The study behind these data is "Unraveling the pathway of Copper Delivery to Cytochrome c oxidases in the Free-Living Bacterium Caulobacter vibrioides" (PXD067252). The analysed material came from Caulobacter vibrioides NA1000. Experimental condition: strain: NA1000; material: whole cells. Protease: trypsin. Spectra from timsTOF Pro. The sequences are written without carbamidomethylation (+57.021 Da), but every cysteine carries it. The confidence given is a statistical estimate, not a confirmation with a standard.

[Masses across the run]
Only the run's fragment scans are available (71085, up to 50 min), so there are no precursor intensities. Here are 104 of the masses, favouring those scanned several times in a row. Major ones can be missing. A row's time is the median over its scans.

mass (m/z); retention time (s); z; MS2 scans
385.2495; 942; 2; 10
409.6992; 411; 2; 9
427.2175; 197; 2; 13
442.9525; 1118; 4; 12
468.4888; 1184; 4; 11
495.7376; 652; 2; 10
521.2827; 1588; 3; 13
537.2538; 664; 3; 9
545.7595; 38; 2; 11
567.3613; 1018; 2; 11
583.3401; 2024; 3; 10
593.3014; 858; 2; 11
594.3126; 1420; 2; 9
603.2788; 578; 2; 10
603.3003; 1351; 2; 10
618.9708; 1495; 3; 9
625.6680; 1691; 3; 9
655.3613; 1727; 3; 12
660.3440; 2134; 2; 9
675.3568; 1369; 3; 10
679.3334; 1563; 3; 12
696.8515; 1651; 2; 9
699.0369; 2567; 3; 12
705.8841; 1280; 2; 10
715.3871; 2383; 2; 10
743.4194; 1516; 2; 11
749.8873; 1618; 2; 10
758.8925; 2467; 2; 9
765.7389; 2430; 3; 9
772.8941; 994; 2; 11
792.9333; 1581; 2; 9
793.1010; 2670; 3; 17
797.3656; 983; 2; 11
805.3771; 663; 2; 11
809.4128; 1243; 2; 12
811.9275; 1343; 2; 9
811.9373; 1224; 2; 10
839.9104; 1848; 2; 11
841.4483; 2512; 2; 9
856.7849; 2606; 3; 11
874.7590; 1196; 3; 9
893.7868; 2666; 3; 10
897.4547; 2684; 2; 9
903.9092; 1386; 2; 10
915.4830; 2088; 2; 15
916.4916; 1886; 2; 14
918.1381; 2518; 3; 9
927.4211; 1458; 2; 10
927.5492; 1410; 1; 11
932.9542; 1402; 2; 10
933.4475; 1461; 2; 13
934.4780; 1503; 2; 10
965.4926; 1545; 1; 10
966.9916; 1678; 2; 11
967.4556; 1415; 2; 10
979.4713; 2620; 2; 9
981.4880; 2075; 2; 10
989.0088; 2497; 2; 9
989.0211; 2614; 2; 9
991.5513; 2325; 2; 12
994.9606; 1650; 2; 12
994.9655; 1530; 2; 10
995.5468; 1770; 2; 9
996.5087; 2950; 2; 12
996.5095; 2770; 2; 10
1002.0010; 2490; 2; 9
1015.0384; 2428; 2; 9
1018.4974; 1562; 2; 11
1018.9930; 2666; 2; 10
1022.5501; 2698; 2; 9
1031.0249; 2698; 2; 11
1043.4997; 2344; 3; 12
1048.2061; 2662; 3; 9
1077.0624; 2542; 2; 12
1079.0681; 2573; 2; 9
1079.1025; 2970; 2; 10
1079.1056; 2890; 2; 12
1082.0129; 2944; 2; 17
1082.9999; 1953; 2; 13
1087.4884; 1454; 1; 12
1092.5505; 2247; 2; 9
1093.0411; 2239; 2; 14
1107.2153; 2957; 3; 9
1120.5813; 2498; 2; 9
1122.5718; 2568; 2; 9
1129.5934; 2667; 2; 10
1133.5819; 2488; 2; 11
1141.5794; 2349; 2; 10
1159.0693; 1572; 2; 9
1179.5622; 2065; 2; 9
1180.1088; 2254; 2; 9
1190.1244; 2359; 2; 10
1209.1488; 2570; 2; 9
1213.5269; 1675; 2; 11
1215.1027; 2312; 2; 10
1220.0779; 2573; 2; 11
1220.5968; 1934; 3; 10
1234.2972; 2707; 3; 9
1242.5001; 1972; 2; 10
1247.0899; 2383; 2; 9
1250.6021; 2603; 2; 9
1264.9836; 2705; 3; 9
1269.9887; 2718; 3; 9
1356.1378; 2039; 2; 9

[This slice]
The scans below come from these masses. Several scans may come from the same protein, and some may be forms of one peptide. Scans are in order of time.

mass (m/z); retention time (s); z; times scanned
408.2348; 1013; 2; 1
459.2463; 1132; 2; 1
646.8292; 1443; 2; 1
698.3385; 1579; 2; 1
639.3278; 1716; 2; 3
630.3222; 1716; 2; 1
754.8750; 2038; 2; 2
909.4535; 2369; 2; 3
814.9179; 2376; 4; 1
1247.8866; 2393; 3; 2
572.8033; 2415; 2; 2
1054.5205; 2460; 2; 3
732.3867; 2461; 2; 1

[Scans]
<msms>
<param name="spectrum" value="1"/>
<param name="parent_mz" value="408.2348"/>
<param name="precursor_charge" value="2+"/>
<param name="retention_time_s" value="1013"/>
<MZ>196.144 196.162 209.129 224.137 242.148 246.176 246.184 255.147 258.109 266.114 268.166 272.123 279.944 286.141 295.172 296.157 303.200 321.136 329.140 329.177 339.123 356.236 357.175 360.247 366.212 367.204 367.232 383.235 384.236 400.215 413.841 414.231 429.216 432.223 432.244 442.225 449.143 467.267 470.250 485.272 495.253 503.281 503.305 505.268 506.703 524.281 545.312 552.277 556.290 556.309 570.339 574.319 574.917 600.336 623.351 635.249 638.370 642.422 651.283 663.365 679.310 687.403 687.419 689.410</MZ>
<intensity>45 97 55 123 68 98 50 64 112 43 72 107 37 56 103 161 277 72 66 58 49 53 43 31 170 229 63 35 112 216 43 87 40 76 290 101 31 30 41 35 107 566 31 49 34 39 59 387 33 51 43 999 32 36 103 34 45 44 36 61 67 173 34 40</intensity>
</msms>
Likeliest peptide: QLAAEGVK
How sure: confident
From: 2-oxoacid ferredoxin oxidoreductase Vor (vor, A0A0H3CCR2)
Explained peaks:
| m/z | ion |
|---|---|
| 246.184 | y2 |
| 303.200 | y3 |
| 432.244 | y4 |
| 503.281 | y5 |
| 574.319 | y6 |
| 687.403 | y7 |
| 242.148 | b2 |
| 414.231 | y4-18 |
| 485.272 | y5-18 |
| 556.309 | y6-18 |
| 224.137 | b2-18 |
| 295.172 | b3-18 |
| 296.157 | b3-17 |
| 366.212 | b4-18 |
| 495.253 | b5-18 |
| 552.277 | b6-18 |
| 258.109 | internal AEG |
| 272.123 | internal AAE |
| 286.141 | internal EGV |
| 357.175 | internal AEGV |

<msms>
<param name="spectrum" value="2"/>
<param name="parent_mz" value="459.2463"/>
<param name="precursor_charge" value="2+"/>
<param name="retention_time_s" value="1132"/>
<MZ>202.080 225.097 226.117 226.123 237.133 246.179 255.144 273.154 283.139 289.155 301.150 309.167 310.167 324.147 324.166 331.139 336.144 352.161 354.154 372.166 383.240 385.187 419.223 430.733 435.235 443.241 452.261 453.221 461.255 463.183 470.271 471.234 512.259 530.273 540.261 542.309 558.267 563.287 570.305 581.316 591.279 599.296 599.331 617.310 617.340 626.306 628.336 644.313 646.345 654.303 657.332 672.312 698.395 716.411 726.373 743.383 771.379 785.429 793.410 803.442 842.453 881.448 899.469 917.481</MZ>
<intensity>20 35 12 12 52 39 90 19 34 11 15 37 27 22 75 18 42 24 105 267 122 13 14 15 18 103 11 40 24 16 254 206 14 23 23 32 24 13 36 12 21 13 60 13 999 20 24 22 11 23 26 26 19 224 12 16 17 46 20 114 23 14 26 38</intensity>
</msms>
Likeliest peptide: GGSVFSHVK
How sure: confident
From: 2-oxoacid ferredoxin oxidoreductase Vor (vor, A0A0H3CCR2)
Explained peaks:
| m/z | ion |
|---|---|
| 246.179 | y2 |
| 383.240 | y3 |
| 470.271 | y4 |
| 617.340 | y5 |
| 716.411 | y6 |
| 803.442 | y7 |
| 430.733 | y8(2+) |
| 202.080 | b3 |
| 301.150 | b4 |
| 672.312 | b7 |
| 771.379 | b8 |
| 452.261 | y4-18 |
| 599.331 | y5-18 |
| 698.395 | y6-18 |
| 785.429 | y7-18 |
| 842.453 | y8-18 |
| 283.139 | b4-18 |
| 654.303 | b7-18 |
| 273.154 | a4 |
| 644.313 | a7 |
| 743.383 | a8 |
| 917.481 | prec |
| 225.097 | internal SH |
| 237.133 | internal HV |
| 324.166 | internal SHV |
| 354.154 | internal FSH-18 |
| 372.166 | internal FSH |
| 471.234 | internal VFSH |

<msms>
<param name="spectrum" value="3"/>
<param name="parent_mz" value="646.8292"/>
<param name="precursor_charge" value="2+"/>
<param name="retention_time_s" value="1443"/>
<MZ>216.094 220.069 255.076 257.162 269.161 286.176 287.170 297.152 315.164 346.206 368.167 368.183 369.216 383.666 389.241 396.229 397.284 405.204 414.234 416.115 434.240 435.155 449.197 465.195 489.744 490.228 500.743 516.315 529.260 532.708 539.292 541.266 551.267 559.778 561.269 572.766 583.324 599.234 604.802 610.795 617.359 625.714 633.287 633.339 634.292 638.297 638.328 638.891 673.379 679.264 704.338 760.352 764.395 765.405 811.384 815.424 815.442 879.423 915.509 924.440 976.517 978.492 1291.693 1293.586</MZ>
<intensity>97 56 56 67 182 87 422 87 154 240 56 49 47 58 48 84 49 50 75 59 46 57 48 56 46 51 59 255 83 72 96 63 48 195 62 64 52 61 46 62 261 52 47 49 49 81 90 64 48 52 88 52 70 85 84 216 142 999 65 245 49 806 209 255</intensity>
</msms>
Likeliest peptide: AGSVVDM(ox)TGLAQK
How sure: confident
From: 2-oxoacid ferredoxin oxidoreductase Vor (vor, A0A0H3CCR2)
Explained peaks:
| m/z | ion |
|---|---|
| 346.206 | y3 |
| 516.315 | y5 |
| 617.359 | y6 |
| 764.395 | y7 |
| 879.423 | y8 |
| 978.492 | y9 |
| 489.744 | y9(2+) |
| 539.292 | y10(2+) |
| 216.094 | b3 |
| 315.164 | b4 |
| 414.234 | b5 |
| 529.260 | b6 |
| 257.162 | y2-18 |
| 815.424 | y8-64 |
| 297.152 | b4-18 |
| 396.229 | b5-18 |
| 287.170 | a4 |
| 286.176 | internal SVV |

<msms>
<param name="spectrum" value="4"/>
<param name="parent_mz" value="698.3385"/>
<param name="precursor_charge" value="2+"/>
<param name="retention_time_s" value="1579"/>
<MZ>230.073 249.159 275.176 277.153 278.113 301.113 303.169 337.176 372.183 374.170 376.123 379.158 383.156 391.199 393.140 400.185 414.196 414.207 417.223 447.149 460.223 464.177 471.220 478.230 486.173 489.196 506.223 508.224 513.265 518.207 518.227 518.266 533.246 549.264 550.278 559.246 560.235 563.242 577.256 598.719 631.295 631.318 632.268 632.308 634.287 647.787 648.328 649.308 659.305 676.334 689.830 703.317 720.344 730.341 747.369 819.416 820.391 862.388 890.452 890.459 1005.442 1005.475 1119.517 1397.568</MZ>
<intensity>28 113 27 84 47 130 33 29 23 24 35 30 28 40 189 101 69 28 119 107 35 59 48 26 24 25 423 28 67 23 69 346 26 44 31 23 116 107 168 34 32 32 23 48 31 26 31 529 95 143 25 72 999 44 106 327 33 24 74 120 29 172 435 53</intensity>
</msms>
Likeliest peptide: LYNDAVAMTGGQR
How sure: confident
From: 2-oxoacid ferredoxin oxidoreductase Vor (vor, A0A0H3CCR2)
Explained peaks:
| m/z | ion |
|---|---|
| 417.223 | y4 |
| 518.266 | y5 |
| 649.308 | y6 |
| 720.344 | y7 |
| 819.416 | y8 |
| 890.452 | y9 |
| 1005.475 | y10 |
| 1119.517 | y11 |
| 277.153 | b2 |
| 391.199 | b3 |
| 506.223 | b4 |
| 577.256 | b5 |
| 676.334 | b6 |
| 747.369 | b7 |
| 631.295 | y6-18 |
| 703.317 | y7-17 |
| 374.170 | b3-17 |
| 489.196 | b4-17 |
| 559.246 | b5-18 |
| 560.235 | b5-17 |
| 659.305 | b6-17 |
| 730.341 | b7-17 |
| 249.159 | a2 |
| 478.230 | a4 |
| 549.264 | a5 |
| 689.830 | prec-17(2+) |
| 278.113 | internal YN |
| 301.113 | internal NDA |
| 393.140 | internal YND |
| 400.185 | internal NDAV |
| 464.177 | internal YNDA |

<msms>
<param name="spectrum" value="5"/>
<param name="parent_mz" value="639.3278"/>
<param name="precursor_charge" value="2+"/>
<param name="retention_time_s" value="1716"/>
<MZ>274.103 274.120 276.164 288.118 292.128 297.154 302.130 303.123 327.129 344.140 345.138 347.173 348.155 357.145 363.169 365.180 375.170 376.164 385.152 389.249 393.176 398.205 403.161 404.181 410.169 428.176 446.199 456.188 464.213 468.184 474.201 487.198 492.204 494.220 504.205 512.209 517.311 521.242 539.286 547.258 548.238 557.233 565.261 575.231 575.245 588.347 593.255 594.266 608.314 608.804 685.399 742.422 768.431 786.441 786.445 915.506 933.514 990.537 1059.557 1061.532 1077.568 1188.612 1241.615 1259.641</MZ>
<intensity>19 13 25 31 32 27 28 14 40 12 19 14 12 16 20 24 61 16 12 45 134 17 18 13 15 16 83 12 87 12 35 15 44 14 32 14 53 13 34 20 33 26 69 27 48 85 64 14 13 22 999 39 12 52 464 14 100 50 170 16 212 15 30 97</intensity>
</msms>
Likeliest peptide: AESGFTPAQITR
How sure: confident
From: 2-oxoacid ferredoxin oxidoreductase Vor (vor, A0A0H3CCR2)
Explained peaks:
| m/z | ion |
|---|---|
| 276.164 | y2 |
| 389.249 | y3 |
| 517.311 | y4 |
| 588.347 | y5 |
| 685.399 | y6 |
| 786.445 | y7 |
| 933.514 | y8 |
| 990.537 | y9 |
| 1077.568 | y10 |
| 539.286 | y10(2+) |
| 288.118 | b3 |
| 345.138 | b4 |
| 492.204 | b5 |
| 593.255 | b6 |
| 768.431 | y7-18 |
| 915.506 | y8-18 |
| 1059.557 | y10-18 |
| 327.129 | b4-18 |
| 474.201 | b5-18 |
| 575.245 | b6-18 |
| 464.213 | a5 |
| 565.261 | a6 |
| 274.103 | internal ESG |
| 274.120 | internal SGF-18 |
| 292.128 | internal SGF |
| 297.154 | internal PAQ |
| 393.176 | internal SGFT |
| 398.205 | internal TPAQ |

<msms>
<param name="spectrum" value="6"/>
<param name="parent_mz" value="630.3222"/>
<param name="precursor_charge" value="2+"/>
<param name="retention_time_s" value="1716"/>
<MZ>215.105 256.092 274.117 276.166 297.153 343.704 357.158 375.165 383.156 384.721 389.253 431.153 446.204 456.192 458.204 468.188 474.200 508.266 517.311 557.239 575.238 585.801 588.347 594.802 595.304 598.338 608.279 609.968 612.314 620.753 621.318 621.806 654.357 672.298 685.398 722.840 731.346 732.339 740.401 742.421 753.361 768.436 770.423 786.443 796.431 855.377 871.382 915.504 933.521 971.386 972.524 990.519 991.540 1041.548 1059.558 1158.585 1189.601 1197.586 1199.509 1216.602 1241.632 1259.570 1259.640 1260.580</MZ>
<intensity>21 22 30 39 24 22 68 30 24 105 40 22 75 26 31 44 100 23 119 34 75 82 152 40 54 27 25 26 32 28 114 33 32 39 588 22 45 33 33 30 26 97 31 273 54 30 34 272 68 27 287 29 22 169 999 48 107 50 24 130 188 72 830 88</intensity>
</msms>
Likeliest peptide: AESGFT(-h2o)PAQITR
How sure: doubtful
Not ruled out: AES(-h2o)GFTPAQITR - doubtful
From: 2-oxoacid ferredoxin oxidoreductase Vor (vor, A0A0H3CCR2), if the peptide is right
Explained peaks for the first candidate:
| m/z | ion |
|---|---|
| 276.166 | y2 |
| 389.253 | y3 |
| 517.311 | y4 |
| 588.347 | y5 |
| 685.398 | y6 |
| 768.436 | y7 |
| 384.721 | y7(2+) |
| 915.504 | y8 |
| 972.524 | y9 |
| 1059.558 | y10 |
| 594.802 | y11(2+) |
| 672.298 | b7 |
| 1041.548 | y10-18 |
| 585.801 | y11-18(2+) |
| 474.200 | b5-18 |
| 557.239 | b6-18 |
| 621.318 | prec-18(2+) |
| 621.806 | prec-17(2+) |
| 1259.640 | prec |
| 297.153 | internal PAQ |
| 375.165 | internal SGFT(-h2o) |
| 595.304 | y11(2+) 13C |

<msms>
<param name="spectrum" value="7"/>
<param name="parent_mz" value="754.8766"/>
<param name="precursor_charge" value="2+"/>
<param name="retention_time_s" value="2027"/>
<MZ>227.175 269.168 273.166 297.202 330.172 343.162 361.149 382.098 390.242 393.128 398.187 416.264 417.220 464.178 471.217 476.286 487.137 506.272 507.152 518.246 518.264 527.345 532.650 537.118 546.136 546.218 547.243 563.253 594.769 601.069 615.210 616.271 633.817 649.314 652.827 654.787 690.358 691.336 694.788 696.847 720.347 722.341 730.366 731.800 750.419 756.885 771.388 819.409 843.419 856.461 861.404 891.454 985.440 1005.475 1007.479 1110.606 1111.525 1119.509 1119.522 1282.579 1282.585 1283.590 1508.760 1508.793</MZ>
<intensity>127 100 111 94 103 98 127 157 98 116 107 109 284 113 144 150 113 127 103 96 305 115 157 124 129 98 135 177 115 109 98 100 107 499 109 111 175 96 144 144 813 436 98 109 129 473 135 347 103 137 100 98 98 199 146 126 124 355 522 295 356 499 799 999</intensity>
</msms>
Against scan 4, this peptide measures about 113.08 Da heavier. Recurring here: that scan's y4, y5, y6, y7, y8, y10 and y11.
Likeliest peptide: LLYNDAVAMTGGQR
How sure: confident
From: 2-oxoacid ferredoxin oxidoreductase Vor (vor, A0A0H3CCR2)
Explained peaks:
| m/z | ion |
|---|---|
| 417.220 | y4 |
| 518.264 | y5 |
| 649.314 | y6 |
| 720.347 | y7 |
| 819.409 | y8 |
| 1005.475 | y10 |
| 1119.522 | y11 |
| 1282.585 | y12 |
| 227.175 | b2 |
| 390.242 | b3 |
| 690.358 | b6 |
| 771.388 | b7-18 |
| 843.419 | b8-17 |
| 1508.760 | prec |
| 464.178 | internal YNDA |
| 1283.590 | y12 13C |

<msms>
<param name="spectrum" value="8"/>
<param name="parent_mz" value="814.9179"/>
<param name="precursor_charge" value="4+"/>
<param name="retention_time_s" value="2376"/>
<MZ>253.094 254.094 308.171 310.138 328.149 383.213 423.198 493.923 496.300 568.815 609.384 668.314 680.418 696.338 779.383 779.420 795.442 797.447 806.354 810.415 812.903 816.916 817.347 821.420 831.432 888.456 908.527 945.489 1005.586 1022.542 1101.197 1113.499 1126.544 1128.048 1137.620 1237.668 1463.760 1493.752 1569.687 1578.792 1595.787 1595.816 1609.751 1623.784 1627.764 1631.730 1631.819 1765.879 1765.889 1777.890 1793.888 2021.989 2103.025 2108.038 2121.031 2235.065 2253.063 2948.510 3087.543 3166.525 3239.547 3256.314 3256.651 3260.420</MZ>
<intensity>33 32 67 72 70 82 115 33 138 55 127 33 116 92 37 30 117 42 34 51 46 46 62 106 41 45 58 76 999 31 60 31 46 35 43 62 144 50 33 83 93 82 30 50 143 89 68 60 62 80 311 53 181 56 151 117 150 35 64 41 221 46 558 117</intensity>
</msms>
Likeliest peptide: VAHDPSTLTVKEDTTPTPETMPLDALIAHR
How sure: confident
From: 2-oxoacid ferredoxin oxidoreductase Vor (vor, A0A0H3CCR2)
Explained peaks:
| m/z | ion |
|---|---|
| 383.213 | y3 |
| 496.300 | y4 |
| 609.384 | y5 |
| 680.418 | y6 |
| 795.442 | y7 |
| 908.527 | y8 |
| 1005.586 | y9 |
| 568.815 | y10(2+) |
| 1237.668 | y11 |
| 1463.760 | y13 |
| 831.432 | y15(2+) |
| 2108.038 | y19 |
| 945.489 | y26(3+) |
| 308.171 | b3 |
| 423.198 | b4 |
| 821.420 | b8 |
| 1595.787 | b15 |
| 1793.888 | b17 |
| 2121.031 | b20 |
| 1126.544 | b21(2+) |
| 888.456 | b17-18(2+) |
| 2103.025 | b20-18 |
| 2235.065 | b21-17 |
| 1765.889 | a17 |
| 810.415 | prec-18(4+) |
| 3256.651 | prec |
| 253.094 | internal HD |
| 310.138 | internal TPE-18 |
| 328.149 | internal TPE |

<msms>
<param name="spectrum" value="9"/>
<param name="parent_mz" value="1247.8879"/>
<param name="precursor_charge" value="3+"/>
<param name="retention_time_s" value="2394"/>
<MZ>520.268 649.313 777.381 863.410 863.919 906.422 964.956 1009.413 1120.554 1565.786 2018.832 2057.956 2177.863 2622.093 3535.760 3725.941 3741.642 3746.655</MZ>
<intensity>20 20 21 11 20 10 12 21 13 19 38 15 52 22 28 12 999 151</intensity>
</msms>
Likeliest peptide: KINQSSCNQDYSCVEGFCPSFITLEGAESAQSK
How sure: fairly confident
From: 2-oxoacid ferredoxin oxidoreductase Vor (vor, A0A0H3CCR2)
Explained peaks:
| m/z | ion |
|---|---|
| 520.268 | y5 |
| 649.313 | y6 |
| 777.381 | y8 |
| 906.422 | y9 |
| 1120.554 | y11 |
| 964.956 | y18(2+) |
| 2057.956 | y19 |
| 1009.413 | b17(2+) |
| 2177.863 | b18 |
| 2622.093 | b22 |
| 3741.642 | prec |

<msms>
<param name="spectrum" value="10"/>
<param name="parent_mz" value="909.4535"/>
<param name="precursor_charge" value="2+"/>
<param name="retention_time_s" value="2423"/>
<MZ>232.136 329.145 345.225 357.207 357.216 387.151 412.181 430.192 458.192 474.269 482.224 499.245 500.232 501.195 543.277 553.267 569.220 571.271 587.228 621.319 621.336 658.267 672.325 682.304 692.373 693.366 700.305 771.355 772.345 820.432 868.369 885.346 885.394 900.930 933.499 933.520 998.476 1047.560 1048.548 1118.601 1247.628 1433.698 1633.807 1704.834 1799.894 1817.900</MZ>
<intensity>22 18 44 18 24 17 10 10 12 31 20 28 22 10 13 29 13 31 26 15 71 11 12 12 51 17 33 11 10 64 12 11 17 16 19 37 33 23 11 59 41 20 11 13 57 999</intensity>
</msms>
Likeliest peptide: LN(deam)GVDAEANLQAFELGR
How sure: fairly confident
From: 2-oxoacid ferredoxin oxidoreductase Vor (vor, A0A0H3CCR2)
Explained peaks:
| m/z | ion |
|---|---|
| 232.136 | y2 |
| 345.225 | y3 |
| 474.269 | y4 |
| 621.336 | y5 |
| 692.373 | y6 |
| 820.432 | y7 |
| 933.520 | y8 |
| 1047.560 | y9 |
| 1118.601 | y10 |
| 1247.628 | y11 |
| 1433.698 | y13 |
| 1704.834 | y16 |
| 500.232 | b5 |
| 571.271 | b6 |
| 700.305 | b7 |
| 771.355 | b8 |
| 885.394 | b9 |
| 998.476 | b10 |
| 482.224 | b5-18 |
| 553.267 | b6-18 |
| 682.304 | b7-18 |
| 868.369 | b9-17 |
| 543.277 | a6 |
| 672.325 | a7 |
| 900.930 | prec-17(2+) |
| 1817.900 | prec |
| 387.151 | internal N(deam)GVD |

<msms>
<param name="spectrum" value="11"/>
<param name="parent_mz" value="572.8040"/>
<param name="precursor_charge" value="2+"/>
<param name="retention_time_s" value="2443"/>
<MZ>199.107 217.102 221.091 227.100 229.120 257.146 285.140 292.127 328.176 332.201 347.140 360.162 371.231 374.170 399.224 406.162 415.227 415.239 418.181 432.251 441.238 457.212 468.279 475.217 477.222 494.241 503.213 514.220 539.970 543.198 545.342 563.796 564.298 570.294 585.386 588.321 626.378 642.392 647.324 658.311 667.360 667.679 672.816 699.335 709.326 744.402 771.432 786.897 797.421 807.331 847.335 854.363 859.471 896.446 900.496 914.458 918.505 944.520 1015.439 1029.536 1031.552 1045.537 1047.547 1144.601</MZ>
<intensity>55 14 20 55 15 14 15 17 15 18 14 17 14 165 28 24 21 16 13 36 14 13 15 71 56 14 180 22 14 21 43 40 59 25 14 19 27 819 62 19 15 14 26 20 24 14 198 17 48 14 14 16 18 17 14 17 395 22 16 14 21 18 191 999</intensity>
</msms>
Likeliest peptide: PEFEPLTGVR
How sure: confident
From: 2-oxoacid ferredoxin oxidoreductase Vor (vor, A0A0H3CCR2)
Explained peaks:
| m/z | ion |
|---|---|
| 432.251 | y4 |
| 545.342 | y5 |
| 642.392 | y6 |
| 771.432 | y7 |
| 918.505 | y8 |
| 1047.547 | y9 |
| 227.100 | b2 |
| 374.170 | b3 |
| 503.213 | b4 |
| 415.227 | y4-17 |
| 900.496 | y8-18 |
| 1029.536 | y9-18 |
| 199.107 | a2 |
| 475.217 | a4 |
| 563.796 | prec-18(2+) |
| 564.298 | prec-17(2+) |
| 1144.601 | prec |
| 371.231 | internal LTGV |
| 406.162 | internal EFE |
| 468.279 | internal PLTGV |

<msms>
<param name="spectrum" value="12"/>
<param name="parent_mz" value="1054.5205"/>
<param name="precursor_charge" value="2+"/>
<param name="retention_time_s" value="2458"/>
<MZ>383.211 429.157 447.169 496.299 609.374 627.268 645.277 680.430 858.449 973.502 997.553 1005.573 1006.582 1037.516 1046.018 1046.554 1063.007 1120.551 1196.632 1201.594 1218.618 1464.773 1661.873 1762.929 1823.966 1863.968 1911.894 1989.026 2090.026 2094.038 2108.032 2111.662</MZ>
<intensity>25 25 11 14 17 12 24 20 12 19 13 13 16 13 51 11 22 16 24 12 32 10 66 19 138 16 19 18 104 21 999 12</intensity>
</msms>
Relative to scan 8, this peptide measures about 1148.62 Da lighter. Shared peaks include scan 8's y3, y4, y5, y6 and y9. Moved by the same mass: that scan's b15 to 447.169 (b4 here), b17 to 645.277 (b6 here).
Likeliest peptide: EDTTPTPETMPLDALIAHR
How sure: confident
From: 2-oxoacid ferredoxin oxidoreductase Vor (vor, A0A0H3CCR2)
Explained peaks:
| m/z | ion |
|---|---|
| 383.211 | y3 |
| 496.299 | y4 |
| 609.374 | y5 |
| 680.430 | y6 |
| 1005.573 | y9 |
| 1661.873 | y15 |
| 1762.929 | y16 |
| 1863.968 | y17 |
| 447.169 | b4 |
| 645.277 | b6 |
| 429.157 | b4-18 |
| 627.268 | b6-18 |
| 1046.018 | prec-17(2+) |
| 2108.032 | prec |
| 1006.582 | y9 13C |

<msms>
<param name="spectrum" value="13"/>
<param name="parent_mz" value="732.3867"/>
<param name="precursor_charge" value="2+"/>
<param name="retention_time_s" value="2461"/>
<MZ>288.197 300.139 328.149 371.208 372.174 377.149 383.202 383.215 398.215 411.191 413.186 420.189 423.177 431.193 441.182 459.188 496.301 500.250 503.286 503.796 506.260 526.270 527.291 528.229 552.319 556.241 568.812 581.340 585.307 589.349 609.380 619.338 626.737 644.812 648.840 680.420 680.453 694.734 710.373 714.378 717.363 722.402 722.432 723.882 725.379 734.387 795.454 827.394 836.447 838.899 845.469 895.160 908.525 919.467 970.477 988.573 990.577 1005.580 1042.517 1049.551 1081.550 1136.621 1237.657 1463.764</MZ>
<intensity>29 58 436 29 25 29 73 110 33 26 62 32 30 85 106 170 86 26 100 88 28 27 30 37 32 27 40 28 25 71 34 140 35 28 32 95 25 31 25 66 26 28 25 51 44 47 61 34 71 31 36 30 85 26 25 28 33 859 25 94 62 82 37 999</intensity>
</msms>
Compared with scan 12, this peptide measures about 644.27 Da lighter. Recurring here: scan 12's y3, y4, y5, y6 and y9.
Likeliest peptide: PETMPLDALIAHR
How sure: confident
From: 2-oxoacid ferredoxin oxidoreductase Vor (vor, A0A0H3CCR2)
Explained peaks:
| m/z | ion |
|---|---|
| 383.215 | y3 |
| 496.301 | y4 |
| 609.380 | y5 |
| 680.420 | y6 |
| 795.454 | y7 |
| 908.525 | y8 |
| 1005.580 | y9 |
| 503.286 | y9(2+) |
| 1136.621 | y10 |
| 568.812 | y10(2+) |
| 1237.657 | y11 |
| 619.338 | y11(2+) |
| 328.149 | b3 |
| 459.188 | b4 |
| 556.241 | b5 |
| 1081.550 | b10 |
| 988.573 | y9-17 |
| 441.182 | b4-18 |
| 431.193 | a4 |
| 723.882 | prec-17(2+) |
| 1463.764 | prec |

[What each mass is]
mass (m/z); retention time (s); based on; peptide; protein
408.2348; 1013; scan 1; QLAAEGVK; vor
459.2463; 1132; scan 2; GGSVFSHVK; vor
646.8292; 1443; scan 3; AGSVVDM(ox)TGLAQK; vor
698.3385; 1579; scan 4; LYNDAVAMTGGQR; vor
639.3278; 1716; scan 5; AESGFTPAQITR; vor
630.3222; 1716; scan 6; AESGFT(-h2o)PAQITR (only a guess); vor, if the peptide is right
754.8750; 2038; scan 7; LLYNDAVAMTGGQR; vor
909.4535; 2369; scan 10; LN(deam)GVDAEANLQAFELGR; vor
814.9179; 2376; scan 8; VAHDPSTLTVKEDTTPTPETMPLDALIAHR; vor
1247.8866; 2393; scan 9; KINQSSCNQDYSCVEGFCPSFITLEGAESAQSK; vor
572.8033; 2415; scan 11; PEFEPLTGVR; vor
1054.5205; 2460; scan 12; EDTTPTPETMPLDALIAHR; vor
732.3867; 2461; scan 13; PETMPLDALIAHR; vor

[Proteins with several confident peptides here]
- Scans 1, 2, 3, 4, 5, 7, 8, 9, 10, 11, 12 and 13: 12 peptides of 2-oxoacid ferredoxin oxidoreductase Vor (vor, A0A0H3CCR2). These scans cover residues 526-559, 665-697, 711-720, 749-770, 897-913 and 915-944 of its 1146 residues. Scan 6 may belong here too.